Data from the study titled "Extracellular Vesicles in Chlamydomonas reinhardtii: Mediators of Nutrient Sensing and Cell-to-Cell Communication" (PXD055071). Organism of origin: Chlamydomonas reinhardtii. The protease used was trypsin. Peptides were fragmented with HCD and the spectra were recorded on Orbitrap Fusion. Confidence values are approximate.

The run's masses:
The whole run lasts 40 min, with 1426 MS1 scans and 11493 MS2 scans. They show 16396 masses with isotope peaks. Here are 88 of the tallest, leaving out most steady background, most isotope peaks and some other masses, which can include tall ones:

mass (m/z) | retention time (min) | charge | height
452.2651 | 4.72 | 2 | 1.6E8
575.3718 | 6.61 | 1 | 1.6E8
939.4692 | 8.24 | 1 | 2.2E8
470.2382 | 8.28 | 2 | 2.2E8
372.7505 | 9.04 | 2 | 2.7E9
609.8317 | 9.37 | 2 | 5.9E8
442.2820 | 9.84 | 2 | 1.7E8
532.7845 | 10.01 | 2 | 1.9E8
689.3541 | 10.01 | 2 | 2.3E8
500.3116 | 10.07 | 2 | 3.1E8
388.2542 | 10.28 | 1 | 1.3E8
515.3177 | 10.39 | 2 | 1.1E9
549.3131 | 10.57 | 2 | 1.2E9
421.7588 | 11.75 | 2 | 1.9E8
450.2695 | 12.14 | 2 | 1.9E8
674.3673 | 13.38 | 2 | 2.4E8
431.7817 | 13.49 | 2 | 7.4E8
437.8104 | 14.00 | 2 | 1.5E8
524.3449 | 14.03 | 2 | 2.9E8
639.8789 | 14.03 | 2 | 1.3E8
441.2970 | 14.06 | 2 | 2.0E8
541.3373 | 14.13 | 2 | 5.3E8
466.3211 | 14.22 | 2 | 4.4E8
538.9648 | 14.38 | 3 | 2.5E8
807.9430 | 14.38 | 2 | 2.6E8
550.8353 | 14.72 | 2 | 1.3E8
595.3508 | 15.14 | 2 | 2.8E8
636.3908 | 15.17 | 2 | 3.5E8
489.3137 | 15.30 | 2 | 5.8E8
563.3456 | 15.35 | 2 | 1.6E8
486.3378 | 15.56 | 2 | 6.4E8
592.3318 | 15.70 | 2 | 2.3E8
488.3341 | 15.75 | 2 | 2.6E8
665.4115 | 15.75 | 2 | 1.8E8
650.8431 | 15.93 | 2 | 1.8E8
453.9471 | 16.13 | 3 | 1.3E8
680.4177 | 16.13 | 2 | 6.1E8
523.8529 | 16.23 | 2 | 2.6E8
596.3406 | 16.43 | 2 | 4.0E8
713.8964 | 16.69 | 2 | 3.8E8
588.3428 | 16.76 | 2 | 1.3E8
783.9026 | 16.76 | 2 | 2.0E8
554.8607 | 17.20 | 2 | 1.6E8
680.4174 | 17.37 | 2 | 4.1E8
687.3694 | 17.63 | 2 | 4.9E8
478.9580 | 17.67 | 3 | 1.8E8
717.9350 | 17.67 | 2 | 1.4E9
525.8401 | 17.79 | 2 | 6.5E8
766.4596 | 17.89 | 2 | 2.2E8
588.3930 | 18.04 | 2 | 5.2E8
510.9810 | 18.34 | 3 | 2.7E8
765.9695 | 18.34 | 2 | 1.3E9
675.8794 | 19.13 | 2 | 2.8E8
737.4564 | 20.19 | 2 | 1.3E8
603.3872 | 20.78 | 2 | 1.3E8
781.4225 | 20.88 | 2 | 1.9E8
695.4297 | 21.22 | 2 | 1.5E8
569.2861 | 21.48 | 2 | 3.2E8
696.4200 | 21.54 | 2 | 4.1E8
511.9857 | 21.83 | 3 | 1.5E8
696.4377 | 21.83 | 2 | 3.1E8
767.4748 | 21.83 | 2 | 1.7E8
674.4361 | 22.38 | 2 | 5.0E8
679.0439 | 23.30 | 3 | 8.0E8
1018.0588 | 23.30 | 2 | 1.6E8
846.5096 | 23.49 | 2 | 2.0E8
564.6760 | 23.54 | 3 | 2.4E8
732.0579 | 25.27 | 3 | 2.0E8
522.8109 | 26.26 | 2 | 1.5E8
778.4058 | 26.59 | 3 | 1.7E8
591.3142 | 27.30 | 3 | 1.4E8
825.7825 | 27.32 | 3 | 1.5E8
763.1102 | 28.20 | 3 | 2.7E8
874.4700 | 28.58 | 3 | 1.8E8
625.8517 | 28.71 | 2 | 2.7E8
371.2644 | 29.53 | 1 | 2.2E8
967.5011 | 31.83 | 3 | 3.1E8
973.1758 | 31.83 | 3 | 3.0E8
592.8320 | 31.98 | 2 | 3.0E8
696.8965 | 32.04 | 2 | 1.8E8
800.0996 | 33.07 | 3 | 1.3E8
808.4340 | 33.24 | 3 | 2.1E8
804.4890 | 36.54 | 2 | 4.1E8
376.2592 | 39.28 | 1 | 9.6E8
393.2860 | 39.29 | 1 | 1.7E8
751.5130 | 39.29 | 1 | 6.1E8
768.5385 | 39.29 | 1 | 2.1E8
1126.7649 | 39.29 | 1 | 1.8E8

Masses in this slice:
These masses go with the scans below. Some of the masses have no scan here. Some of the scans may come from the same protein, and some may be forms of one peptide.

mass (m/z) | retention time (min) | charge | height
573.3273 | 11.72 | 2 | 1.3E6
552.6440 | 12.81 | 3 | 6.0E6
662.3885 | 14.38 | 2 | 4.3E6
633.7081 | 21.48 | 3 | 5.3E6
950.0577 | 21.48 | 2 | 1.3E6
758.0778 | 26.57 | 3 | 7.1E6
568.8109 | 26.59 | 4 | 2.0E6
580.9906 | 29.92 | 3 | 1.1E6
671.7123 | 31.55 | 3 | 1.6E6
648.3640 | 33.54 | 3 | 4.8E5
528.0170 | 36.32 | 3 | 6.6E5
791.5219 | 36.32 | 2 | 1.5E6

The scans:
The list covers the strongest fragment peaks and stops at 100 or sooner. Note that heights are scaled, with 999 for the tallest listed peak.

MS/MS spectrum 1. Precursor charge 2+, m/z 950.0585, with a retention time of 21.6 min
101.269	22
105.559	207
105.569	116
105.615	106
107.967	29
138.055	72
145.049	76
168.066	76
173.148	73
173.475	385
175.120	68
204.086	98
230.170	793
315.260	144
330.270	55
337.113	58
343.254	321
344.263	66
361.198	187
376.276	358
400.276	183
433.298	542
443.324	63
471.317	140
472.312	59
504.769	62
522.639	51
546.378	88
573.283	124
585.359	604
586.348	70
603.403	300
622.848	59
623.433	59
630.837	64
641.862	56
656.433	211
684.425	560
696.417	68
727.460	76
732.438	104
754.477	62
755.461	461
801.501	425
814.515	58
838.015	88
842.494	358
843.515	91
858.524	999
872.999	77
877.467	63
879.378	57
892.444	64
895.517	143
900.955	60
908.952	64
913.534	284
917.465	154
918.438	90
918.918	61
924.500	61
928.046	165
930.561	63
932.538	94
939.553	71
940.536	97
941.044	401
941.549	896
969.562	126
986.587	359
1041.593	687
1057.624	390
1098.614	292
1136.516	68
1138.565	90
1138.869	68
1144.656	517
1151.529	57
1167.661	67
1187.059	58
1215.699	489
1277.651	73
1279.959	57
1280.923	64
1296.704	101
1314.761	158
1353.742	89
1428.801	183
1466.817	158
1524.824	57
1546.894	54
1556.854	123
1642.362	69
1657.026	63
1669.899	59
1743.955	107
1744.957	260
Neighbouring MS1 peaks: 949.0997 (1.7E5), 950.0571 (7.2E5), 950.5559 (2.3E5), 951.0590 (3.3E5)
Identified fragments:
- y1 +K[+229.1629], 376.276
- y2 +G, 433.298
- y3 +L, 546.378
- y4 +G, 603.403
- y6 +PT, 801.501
- y7 +G, 858.524
- y8 +Q, 986.587
- y9 +A, 1057.624
- y10 +S, 1144.656
- y11 +A, 1215.699
- y12 +V, 1314.761
- y13 +N, 1428.801
- y15 +GA, 1556.854
- b1 +[+229.1629]-L, 343.254
- b2 +G, 400.276
- b3 +A, 471.317
- b4 +N, 585.359
- b5 +V, 684.425
- b6 +A, 755.461
- b7 +S, 842.494
- b8 +A, 913.534
- b9 +Q, 1041.593
- b10 +G, 1098.614
- b12 +PT, 1296.704
- b13 +G, 1353.742
- b14 +L, 1466.817
- y8-NH3, 969.562
- b8-H2O, 895.517
- a1, 315.260
- a3, 443.324
- a5, 656.433
- parent-H2O²⁺, 941.044
- parent-NH3²⁺, 941.549
- whole tag, 230.170
Top hit: [+229.1629]-LGANVASAQGPTGLGK[+229.1629]
How sure: 99%
Source protein: Photosystem II CP43 reaction center protein (psbC, P10898)

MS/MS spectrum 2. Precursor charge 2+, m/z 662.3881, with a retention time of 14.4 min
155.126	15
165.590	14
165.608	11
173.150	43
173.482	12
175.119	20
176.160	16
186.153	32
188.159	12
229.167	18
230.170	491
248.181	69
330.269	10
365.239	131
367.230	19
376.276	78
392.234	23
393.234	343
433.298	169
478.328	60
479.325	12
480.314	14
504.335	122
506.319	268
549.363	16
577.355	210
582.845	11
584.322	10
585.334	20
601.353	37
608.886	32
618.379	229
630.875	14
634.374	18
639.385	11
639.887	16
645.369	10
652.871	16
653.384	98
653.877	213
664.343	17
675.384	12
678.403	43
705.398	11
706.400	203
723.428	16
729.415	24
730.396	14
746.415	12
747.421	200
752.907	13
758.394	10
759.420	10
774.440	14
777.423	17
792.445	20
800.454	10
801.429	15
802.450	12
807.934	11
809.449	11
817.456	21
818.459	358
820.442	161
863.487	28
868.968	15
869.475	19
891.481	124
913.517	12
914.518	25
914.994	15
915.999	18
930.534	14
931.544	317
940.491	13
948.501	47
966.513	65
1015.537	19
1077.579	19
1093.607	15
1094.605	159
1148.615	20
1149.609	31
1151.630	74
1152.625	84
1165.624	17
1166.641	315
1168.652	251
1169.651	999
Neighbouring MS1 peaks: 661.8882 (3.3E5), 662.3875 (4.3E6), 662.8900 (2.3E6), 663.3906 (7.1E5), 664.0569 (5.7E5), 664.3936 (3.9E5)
Identified fragments:
- y1 +K[+229.1629], 376.276
- y2 +G, 433.298
- y3 +A, 504.335
- y4 +N, 618.379
- y5 +E, 747.421
- y6 +A, 818.459
- y7 +L, 931.544
- b1 +[+229.1629]-Y, 393.234
- b2 +L, 506.319
- b3 +A, 577.355
- b4 +E, 706.400
- b5 +N, 820.442
- b6 +A, 891.481
- b7 +G, 948.501
- y4-NH3, 601.353
- y5-H2O, 729.415
- y5-NH3, 730.396
- y6-H2O, 800.454
- y6-NH3, 801.429
- y7-NH3, 914.518
- a1, 365.239
- a2, 478.328
- a3, 549.363
- a4, 678.403
- a5, 792.445
- a6, 863.487
- parent-H2O²⁺, 653.384
- parent-NH3²⁺, 653.877
- whole tag, 230.170
Top hit: [+229.1629]-YLAENAGK[+229.1629]
How sure: 99%
Source protein: Large ribosomal subunit protein bL28c (CHLRE_06g265800v5, A8HWS8)

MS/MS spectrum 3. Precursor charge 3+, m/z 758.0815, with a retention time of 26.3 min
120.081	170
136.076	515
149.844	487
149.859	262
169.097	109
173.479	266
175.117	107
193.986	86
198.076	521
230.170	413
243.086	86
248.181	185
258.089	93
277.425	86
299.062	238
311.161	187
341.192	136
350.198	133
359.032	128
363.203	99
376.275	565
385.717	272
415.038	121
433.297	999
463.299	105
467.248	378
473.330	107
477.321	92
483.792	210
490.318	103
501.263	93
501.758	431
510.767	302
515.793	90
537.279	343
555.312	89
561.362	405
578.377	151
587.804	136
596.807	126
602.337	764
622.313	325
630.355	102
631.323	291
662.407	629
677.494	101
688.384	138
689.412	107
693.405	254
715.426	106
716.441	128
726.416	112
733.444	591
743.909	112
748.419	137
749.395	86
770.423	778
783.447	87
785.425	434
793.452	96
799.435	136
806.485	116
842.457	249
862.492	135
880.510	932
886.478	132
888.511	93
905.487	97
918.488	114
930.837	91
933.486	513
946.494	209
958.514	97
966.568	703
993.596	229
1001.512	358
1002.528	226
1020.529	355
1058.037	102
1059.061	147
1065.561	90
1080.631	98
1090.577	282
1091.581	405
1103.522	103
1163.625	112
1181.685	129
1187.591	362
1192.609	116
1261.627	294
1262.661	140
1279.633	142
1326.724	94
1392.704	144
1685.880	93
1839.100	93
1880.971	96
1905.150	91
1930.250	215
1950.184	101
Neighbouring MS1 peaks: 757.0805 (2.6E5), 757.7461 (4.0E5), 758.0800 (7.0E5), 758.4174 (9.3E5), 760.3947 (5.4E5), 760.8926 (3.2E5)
Identified fragments:
- y1 +K[+229.1629], 376.275
- y2 +G, 433.297
- y3 +Q, 561.362
- y4 +T, 662.407
- y5 +A, 733.444
- y6 +F, 880.510
- y7 +I, 993.596
- y8 +S, 1080.631
- y9 +T, 1181.685
- y15²⁺, 886.478
- b4, 602.337
- b6 +PA, 770.423
- b7 +Y, 933.486
- b8 +S, 1020.529
- b10 +AT, 1192.609
- b11 +S, 1279.633
- b12 +I, 1392.704
- y5-H2O, 715.426
- y6-H2O, 862.492
- b8-H2O, 1002.528
- b11-H2O, 1261.627
- immonium F, 120.081
- immonium Y, 136.076
- whole tag, 230.170
Top hit: [+229.1629]-SSPTPAYSATSIFATQGK[+229.1629]
How sure: 99%
Source protein: Pherophorin domain-containing protein (CHLRE_03g150251v5, A0A2K3DVM9)

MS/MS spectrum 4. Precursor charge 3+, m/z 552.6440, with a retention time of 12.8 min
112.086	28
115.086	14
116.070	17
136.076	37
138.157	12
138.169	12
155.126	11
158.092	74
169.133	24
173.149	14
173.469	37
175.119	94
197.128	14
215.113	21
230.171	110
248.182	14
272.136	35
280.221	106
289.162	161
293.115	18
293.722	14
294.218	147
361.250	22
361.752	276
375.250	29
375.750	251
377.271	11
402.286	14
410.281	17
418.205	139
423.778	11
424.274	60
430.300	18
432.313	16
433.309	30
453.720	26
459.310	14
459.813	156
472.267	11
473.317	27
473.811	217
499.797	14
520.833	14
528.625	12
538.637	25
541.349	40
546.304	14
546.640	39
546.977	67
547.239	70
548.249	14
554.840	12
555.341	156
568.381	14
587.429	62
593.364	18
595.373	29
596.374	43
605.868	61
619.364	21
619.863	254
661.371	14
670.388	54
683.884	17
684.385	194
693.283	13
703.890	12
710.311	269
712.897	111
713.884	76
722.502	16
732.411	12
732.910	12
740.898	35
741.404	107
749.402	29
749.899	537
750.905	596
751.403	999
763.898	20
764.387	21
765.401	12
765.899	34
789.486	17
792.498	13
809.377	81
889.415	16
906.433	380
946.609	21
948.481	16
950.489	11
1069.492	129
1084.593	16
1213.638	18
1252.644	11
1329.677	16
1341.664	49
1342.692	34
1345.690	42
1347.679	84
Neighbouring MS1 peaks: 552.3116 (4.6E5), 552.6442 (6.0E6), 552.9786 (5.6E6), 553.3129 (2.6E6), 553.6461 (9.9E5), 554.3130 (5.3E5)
Identified fragments:
- y1 +R, 175.119
- y3 +GG, 289.162
- y4 +E, 418.205
- y6 +YE, 710.311
- y7 +V, 809.377
- y8 +P, 906.433
- y8²⁺, 453.720
- y9 +Y, 1069.492
- b1 +[+229.1629]-K[+229.1629], 587.429
- b1²⁺, 294.218
- b2²⁺ +Y, 375.750
- b3²⁺ +P, 424.274
- b4 +V, 946.609
- b4²⁺, 473.811
- b5²⁺ +Y, 555.341
- b6²⁺ +E, 619.863
- b7²⁺ +E, 684.385
- b8²⁺ +G, 712.897
- b9²⁺ +G, 741.404
- y1-NH3, 158.092
- y2-NH3, 215.113
- y3-NH3, 272.136
- y6-NH3, 693.283
- b8-H2O²⁺, 703.890
- a2, 722.502
- parent-H2O³⁺, 546.640
- internal PV-CO, 169.133
- internal PV, 197.128
- internal YE, 293.115
- immonium R-NH3, 112.086
- immonium Y, 136.076
- whole tag, 230.171
- parent-H2O³⁺ iso1, 546.977
Top hit: [+229.1629]-K[+229.1629]YPVYEEGGR
How sure: 99%
Source protein: Large ribosomal subunit protein bL28c (CHLRE_06g265800v5, A8HWS8)

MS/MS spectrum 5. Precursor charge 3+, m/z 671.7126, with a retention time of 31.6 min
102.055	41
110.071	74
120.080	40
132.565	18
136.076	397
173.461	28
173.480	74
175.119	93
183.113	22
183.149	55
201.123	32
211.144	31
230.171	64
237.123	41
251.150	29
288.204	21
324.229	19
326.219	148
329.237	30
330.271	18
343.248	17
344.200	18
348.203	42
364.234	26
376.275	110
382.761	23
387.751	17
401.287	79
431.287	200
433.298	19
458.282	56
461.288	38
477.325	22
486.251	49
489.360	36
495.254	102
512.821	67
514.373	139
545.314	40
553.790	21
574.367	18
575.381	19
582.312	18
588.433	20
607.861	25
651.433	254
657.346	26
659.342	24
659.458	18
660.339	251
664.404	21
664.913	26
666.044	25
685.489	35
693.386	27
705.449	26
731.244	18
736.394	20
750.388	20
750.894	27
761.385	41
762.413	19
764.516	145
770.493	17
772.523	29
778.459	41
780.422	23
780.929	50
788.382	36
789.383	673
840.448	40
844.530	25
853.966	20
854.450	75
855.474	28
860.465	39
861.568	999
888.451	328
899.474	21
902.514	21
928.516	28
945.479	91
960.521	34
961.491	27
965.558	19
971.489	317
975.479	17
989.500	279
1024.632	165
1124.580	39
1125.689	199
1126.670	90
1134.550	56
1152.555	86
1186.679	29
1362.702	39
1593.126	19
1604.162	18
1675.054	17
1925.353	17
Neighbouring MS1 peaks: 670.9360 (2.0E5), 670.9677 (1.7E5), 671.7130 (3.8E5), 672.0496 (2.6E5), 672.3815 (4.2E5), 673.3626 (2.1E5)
Identified fragments:
- y1 +R, 175.119
- y2 +L, 288.204
- y3 +I, 401.287
- y4 +I, 514.373
- y5 +H, 651.433
- y5²⁺, 326.219
- y6 +L, 764.516
- y6²⁺, 382.761
- y7 +P, 861.568
- y7²⁺, 431.287
- y8 +Y, 1024.632
- y8²⁺, 512.821
- y9 +T, 1125.689
- b1 +[+229.1629]-V, 329.237
- b2 +E, 458.282
- b3 +S, 545.314
- b4 +D, 660.339
- b5 +E, 789.383
- b6 +V, 888.451
- b7 +T, 989.500
- b8 +Y, 1152.555
- b10 +PL, 1362.702
- b11²⁺ +H, 750.388
- b7-H2O, 971.489
- b8-H2O, 1134.550
- a5, 761.385
- parent-NH3³⁺, 666.044
- internal VT-H2O, 183.113
- internal PL-CO, 183.149
- internal VT, 201.123
- internal PL, 211.144
- internal LH, 251.150
- internal PLH, 348.203
- internal LHI, 364.234
- internal PLHI, 461.288
- immonium E, 102.055
- immonium H, 110.071
- immonium Y, 136.076
- whole tag, 230.171
- b11²⁺ iso1, 750.894
Top hit: [+229.1629]-VESDEVTYPLHIILR
How sure: 99%
Source protein: Carboxypeptidase (CHLRE_17g734900v5, A0A2K3CRC1)

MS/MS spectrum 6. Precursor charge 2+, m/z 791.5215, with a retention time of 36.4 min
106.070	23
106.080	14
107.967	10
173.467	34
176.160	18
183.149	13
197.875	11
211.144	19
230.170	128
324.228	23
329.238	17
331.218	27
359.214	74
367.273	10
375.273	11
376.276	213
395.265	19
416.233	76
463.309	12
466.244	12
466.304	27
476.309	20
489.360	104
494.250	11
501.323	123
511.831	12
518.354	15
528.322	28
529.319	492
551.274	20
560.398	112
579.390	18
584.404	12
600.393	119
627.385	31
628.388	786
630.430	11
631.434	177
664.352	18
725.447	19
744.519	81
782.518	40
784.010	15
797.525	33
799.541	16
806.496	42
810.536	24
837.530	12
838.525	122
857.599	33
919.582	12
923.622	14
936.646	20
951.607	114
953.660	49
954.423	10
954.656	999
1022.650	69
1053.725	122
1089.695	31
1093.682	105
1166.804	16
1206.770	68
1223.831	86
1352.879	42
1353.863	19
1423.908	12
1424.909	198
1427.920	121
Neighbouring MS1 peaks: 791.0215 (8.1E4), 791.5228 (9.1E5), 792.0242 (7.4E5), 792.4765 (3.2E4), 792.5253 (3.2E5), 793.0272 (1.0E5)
Identified fragments:
- y1 +K[+229.1629], 376.276
- y2 +I, 489.360
- y3 +A, 560.398
- y4 +A, 631.434
- y5 +I, 744.519
- y6 +L, 857.599
- y7 +P, 954.656
- y8 +V, 1053.725
- y9 +L, 1166.804
- y10 +G, 1223.831
- b1 +[+229.1629]-E, 359.214
- b2 +G, 416.233
- b3 +L, 529.319
- b4 +V, 628.388
- b5 +P, 725.447
- b6 +L, 838.525
- b7 +I, 951.607
- b8 +A, 1022.650
- b9 +A, 1093.682
- b10 +I, 1206.770
- a1, 331.218
- a3, 501.323
- a4, 600.393
- parent-H2O²⁺, 782.518
- internal PL-CO, 183.149
- internal PL, 211.144
- internal PLI, 324.228
- internal PLIA, 395.265
- internal PLIAA, 466.304
- internal PLIAAI, 579.390
- whole tag, 230.170
Top hit: [+229.1629]-EGLVPLIAAIK[+229.1629]
How sure: 99%
Source protein: Carboxypeptidase (CHLRE_17g734900v5, A0A2K3CRC1)

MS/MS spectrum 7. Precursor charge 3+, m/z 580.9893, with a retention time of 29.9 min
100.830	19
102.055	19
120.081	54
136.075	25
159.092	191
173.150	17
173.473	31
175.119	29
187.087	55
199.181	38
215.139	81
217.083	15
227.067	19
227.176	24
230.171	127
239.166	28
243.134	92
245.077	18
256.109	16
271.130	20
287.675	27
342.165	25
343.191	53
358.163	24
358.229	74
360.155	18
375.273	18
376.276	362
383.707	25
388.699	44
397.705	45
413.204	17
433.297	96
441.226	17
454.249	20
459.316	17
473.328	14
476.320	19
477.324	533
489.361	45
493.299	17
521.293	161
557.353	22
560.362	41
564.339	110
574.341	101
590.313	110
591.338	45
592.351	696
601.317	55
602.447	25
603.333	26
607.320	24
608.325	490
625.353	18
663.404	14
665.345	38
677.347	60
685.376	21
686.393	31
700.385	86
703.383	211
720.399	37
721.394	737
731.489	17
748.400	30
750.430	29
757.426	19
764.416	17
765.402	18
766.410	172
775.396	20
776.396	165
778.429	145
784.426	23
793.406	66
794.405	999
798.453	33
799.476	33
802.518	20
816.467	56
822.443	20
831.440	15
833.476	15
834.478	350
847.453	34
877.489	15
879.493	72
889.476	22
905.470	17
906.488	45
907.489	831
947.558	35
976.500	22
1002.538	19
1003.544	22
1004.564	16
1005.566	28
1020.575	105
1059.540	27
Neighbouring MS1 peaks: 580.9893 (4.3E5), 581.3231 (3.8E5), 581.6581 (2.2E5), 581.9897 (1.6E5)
Identified fragments:
- y1 +K[+229.1629], 376.276
- y2 +T, 477.324
- y2²⁺, 239.166
- y3 +D, 592.351
- y4 +E, 721.394
- y5 +L, 834.478
- y6 +L, 947.558
- b1 +[+229.1629]-Q, 358.229
- b2 +Y, 521.293
- b3 +S, 608.325
- b4 +W, 794.405
- b5 +L, 907.489
- b6 +L, 1020.575
- y2-H2O, 459.316
- y3-H2O, 574.341
- y3-H2O²⁺, 287.675
- y4-H2O, 703.383
- y5-H2O, 816.467
- b3-H2O, 590.313
- b4-H2O, 776.396
- b5-H2O, 889.476
- b6-NH3, 1003.544
- a2, 493.299
- a4, 766.410
- a5, 879.493
- internal LL-CO, 199.181
- internal LE-CO, 215.139
- internal DT, 217.083
- internal ED-H2O, 227.067
- internal LL, 227.176
- internal LE, 243.134
- internal ED, 245.077
- internal LED, 358.163
- immonium E, 102.055
- immonium Y, 136.075
- immonium W, 159.092
- whole tag, 230.171
Top hit: [+229.1629]-QYSWLLEDTK[+229.1629]
How sure: 99%
Source protein: Glucose-1-phosphate adenylyltransferase (CHLRE_13g567950v5, A0A2K3CZF3)

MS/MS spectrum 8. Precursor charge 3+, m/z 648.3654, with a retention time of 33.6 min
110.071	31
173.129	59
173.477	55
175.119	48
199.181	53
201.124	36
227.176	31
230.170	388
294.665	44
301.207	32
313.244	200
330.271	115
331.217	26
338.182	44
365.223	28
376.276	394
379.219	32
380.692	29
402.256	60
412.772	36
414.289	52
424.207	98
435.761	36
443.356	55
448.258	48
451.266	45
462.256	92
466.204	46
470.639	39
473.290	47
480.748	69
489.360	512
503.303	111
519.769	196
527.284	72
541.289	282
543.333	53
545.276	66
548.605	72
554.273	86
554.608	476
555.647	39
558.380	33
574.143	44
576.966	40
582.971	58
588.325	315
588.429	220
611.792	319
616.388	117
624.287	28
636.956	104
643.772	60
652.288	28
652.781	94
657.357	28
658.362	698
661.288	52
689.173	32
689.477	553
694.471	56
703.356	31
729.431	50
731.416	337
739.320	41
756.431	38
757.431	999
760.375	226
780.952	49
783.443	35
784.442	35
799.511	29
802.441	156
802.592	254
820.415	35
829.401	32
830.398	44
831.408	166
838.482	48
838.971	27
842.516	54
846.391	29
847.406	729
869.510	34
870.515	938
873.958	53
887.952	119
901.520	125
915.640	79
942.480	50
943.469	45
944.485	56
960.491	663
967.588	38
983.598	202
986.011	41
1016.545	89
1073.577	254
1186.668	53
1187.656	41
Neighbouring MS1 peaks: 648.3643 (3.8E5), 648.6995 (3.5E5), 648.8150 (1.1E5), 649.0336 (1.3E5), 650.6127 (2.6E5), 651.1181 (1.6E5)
Identified fragments:
- y1 +R, 175.119
- y2 +Y, 338.182
- y3 +L, 451.266
- y4 +H, 588.325
- y4²⁺, 294.665
- y5 +D, 703.356
- y6 +G, 760.375
- y6²⁺, 380.692
- y7 +S, 847.406
- y7²⁺, 424.207
- y8 +L, 960.491
- y8²⁺, 480.748
- y9 +I, 1073.577
- y10 +L, 1186.668
- b1 +[+229.1629]-A, 301.207
- b2 +I, 414.289
- b3 +E, 543.333
- b4 +D, 658.362
- b5 +V, 757.431
- b6 +L, 870.515
- b7 +I, 983.598
- y7-H2O, 829.401
- y8-H2O, 942.480
- y8-NH3, 943.469
- a5, 729.431
- a6, 842.516
- internal LS-CO, 173.129
- internal LI-CO, 199.181
- internal LS, 201.124
- internal LI, 227.176
- immonium H, 110.071
- whole tag, 230.170
Top hit: [+229.1629]-AIEDVLILSGDHLYR
How sure: 99%
Source protein: Glucose-1-phosphate adenylyltransferase (CHLRE_13g567950v5, A0A2K3CZF3)

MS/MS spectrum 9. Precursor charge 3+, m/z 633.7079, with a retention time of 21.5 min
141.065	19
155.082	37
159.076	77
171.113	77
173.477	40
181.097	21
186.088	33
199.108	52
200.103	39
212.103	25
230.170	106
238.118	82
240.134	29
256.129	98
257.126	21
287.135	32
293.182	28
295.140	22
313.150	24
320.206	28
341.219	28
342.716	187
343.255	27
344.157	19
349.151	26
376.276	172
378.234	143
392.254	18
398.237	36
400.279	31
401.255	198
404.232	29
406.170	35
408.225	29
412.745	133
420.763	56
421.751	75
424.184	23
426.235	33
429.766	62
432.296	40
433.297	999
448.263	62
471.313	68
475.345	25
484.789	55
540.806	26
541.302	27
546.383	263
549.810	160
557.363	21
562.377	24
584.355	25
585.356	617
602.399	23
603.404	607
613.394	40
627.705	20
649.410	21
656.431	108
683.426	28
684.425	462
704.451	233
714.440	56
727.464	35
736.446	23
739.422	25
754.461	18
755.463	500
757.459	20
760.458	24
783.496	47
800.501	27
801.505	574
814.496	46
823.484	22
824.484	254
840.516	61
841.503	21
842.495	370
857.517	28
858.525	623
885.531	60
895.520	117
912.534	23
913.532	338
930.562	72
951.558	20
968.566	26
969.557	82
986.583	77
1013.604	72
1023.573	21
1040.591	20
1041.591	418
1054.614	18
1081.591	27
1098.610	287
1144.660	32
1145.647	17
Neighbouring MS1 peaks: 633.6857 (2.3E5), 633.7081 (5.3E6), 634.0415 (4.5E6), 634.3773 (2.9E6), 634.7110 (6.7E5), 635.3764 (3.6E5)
Same neutral mass as scan 1, in a different charge state and at about the same time. Recurring here: that scan's y1, y2, y3, y4, y6, y7, y8 and y10.
Identified fragments:
- y1 +K[+229.1629], 376.276
- y2 +G, 433.297
- y3 +L, 546.383
- y4 +G, 603.404
- y5 +T, 704.451
- y6 +P, 801.505
- y6²⁺, 401.255
- y7 +G, 858.525
- y7²⁺, 429.766
- y8 +Q, 986.583
- y10 +SA, 1144.660
- b1 +[+229.1629]-L, 343.255
- b2 +G, 400.279
- b3 +A, 471.313
- b4 +N, 585.356
- b5 +V, 684.425
- b6 +A, 755.463
- b7 +S, 842.495
- b8 +A, 913.532
- b9 +Q, 1041.591
- b10 +G, 1098.610
- y6-H2O, 783.496
- y6-H2O²⁺, 392.254
- y7-H2O, 840.516
- y7-NH3, 841.503
- y7-H2O²⁺, 420.763
- y8-H2O, 968.566
- y8-NH3, 969.557
- y8-H2O²⁺, 484.789
- y9-NH3, 1040.591
- b7-H2O, 824.484
- b8-H2O, 895.520
- b9-H2O, 1023.573
- b10-NH3, 1081.591
- a4, 557.363
- a5, 656.431
- a6, 727.464
- a7, 814.496
- a8, 885.531
- parent-H2O³⁺, 627.705
- internal AS-H2O, 141.065
- internal GP, 155.082
- internal AS, 159.076
- internal VA, 171.113
- internal PT-H2O, 181.097
- internal AN, 186.088
- internal PT, 199.108
- internal AQ, 200.103
- internal GPT-H2O, 238.118
- internal GPT, 256.129
- internal AQG, 257.126
- internal SAQ, 287.135
- internal GPTG, 313.150
- internal SAQG, 344.157
- internal PTGLG, 426.235
- whole tag, 230.170
Top hit: [+229.1629]-LGANVASAQGPTGLGK[+229.1629]
How sure: 99%
Source protein: Photosystem II CP43 reaction center protein (psbC, P10898)

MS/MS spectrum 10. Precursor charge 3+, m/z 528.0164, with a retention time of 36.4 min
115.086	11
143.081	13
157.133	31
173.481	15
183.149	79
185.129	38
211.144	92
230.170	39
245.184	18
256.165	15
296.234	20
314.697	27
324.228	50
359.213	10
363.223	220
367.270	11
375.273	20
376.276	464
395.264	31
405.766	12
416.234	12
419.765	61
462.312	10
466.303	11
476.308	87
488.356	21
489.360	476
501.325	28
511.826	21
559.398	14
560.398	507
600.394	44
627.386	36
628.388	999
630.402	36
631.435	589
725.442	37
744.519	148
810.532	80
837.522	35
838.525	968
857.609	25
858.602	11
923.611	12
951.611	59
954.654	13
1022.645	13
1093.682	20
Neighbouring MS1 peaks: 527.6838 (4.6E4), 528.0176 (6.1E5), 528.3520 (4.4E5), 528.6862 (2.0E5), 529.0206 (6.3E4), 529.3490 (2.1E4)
Same neutral mass as scan 6, at another charge and at about the same time. Recurring here: that scan's b9, y1, y2, y3, y4, y5, y6 and y7.
Identified fragments:
- y1 +K[+229.1629], 376.276
- y2 +I, 489.360
- y2²⁺, 245.184
- y3 +A, 560.398
- y4 +A, 631.435
- y5 +I, 744.519
- y6 +L, 857.609
- y7 +P, 954.654
- b1 +[+229.1629]-E, 359.213
- b2 +G, 416.234
- b4 +LV, 628.388
- b5 +P, 725.442
- b6 +L, 838.525
- b7 +I, 951.611
- b8 +A, 1022.645
- b9 +A, 1093.682
- a3, 501.325
- a4, 600.394
- a6, 810.532
- a7, 923.611
- internal AA-CO, 115.086
- internal AA, 143.081
- internal IA-CO, 157.133
- internal PL-CO, 183.149
- internal IA, 185.129
- internal PL, 211.144
- internal IAA, 256.165
- internal PLI, 324.228
- internal PLIA, 395.264
- internal PLIAA, 466.303
- whole tag, 230.170
Top hit: [+229.1629]-EGLVPLIAAIK[+229.1629]
How sure: 99%
Source protein: Carboxypeptidase (CHLRE_17g734900v5, A0A2K3CRC1)

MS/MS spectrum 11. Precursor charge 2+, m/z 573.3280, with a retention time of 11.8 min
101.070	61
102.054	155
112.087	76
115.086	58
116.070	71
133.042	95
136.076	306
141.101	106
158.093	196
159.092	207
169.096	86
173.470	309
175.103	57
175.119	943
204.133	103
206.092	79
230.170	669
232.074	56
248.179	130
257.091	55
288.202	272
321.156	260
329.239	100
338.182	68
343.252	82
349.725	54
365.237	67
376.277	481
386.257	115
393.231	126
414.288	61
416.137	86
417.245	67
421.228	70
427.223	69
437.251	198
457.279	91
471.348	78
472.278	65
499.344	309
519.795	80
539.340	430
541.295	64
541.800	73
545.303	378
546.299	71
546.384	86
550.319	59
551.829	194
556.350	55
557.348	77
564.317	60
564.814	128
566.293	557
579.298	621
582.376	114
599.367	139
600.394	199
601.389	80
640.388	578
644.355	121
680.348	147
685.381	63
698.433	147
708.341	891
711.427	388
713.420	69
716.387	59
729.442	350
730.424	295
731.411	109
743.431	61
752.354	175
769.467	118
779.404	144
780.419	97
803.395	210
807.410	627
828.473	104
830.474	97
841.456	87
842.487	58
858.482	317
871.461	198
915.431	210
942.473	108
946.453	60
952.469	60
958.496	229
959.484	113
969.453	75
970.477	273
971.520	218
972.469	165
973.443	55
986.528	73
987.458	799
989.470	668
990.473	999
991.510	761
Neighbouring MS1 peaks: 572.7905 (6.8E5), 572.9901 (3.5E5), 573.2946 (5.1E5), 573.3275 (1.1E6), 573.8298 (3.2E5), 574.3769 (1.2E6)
Identified fragments:
- y1 +R, 175.119
- y8, 803.395
- b1 +[+229.1629]-L, 343.252
- b2 +A, 414.288
- b4 +NA, 599.367
- b5 +V, 698.433
- b6 +A, 769.467
- b8 +SD, 971.520
- y1-NH3, 158.093
- parent-H2O²⁺, 564.317
- parent-NH3²⁺, 564.814
- immonium R-NH3, 112.087
- whole tag, 230.170
Top hit: [+229.1629]-LANAVASDR
How sure: 65%
Source protein: LisH domain-containing protein (CHLRE_06g301951v5, A0A2K3DR25), if the peptide is right

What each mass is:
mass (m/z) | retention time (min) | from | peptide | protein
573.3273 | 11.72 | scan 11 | [+229.1629]-LANAVASDR (uncertain) | LisH domain-containing protein (A0A2K3DR25), if the peptide is right
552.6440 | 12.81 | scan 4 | [+229.1629]-K[+229.1629]YPVYEEGGR | Large ribosomal subunit protein bL28c (A8HWS8)
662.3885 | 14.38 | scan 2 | [+229.1629]-YLAENAGK[+229.1629] | Large ribosomal subunit protein bL28c (A8HWS8)
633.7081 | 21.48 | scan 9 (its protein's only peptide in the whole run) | [+229.1629]-LGANVASAQGPTGLGK[+229.1629] | psbC (rests on one peptide)
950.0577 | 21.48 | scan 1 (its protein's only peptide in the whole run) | [+229.1629]-LGANVASAQGPTGLGK[+229.1629] | psbC (rests on one peptide)
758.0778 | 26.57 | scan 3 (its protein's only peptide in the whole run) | [+229.1629]-SSPTPAYSATSIFATQGK[+229.1629] | Pherophorin domain-containing protein (A0A2K3DVM9) (rests on one peptide)
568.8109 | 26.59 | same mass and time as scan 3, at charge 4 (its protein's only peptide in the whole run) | [+229.1629]-SSPTPAYSATSIFATQGK[+229.1629] | Pherophorin domain-containing protein (A0A2K3DVM9) (rests on one peptide)
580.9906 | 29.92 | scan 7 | [+229.1629]-QYSWLLEDTK[+229.1629] | Glucose-1-phosphate adenylyltransferase (A0A2K3CZF3)
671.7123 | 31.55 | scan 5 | [+229.1629]-VESDEVTYPLHIILR | Carboxypeptidase (A0A2K3CRC1)
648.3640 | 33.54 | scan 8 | [+229.1629]-AIEDVLILSGDHLYR | Glucose-1-phosphate adenylyltransferase (A0A2K3CZF3)
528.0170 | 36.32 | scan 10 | [+229.1629]-EGLVPLIAAIK[+229.1629] | Carboxypeptidase (A0A2K3CRC1)
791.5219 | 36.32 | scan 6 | [+229.1629]-EGLVPLIAAIK[+229.1629] | Carboxypeptidase (A0A2K3CRC1)

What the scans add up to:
- Scans 2 and 4: 2 peptides of Large ribosomal subunit protein bL28c (CHLRE_06g265800v5, A8HWS8). These scans cover residues 122-129 and 153-162 of its 195 residues.
- Scans 5, 6 and 10: 2 peptides of Carboxypeptidase (CHLRE_17g734900v5, A0A2K3CRC1). These scans cover residues 207-217 and 403-417 of its 556 residues.
- Scans 7 and 8: 2 peptides of Glucose-1-phosphate adenylyltransferase (CHLRE_13g567950v5, A0A2K3CZF3). These scans cover residues 185-194 and 197-211 of its 512 residues.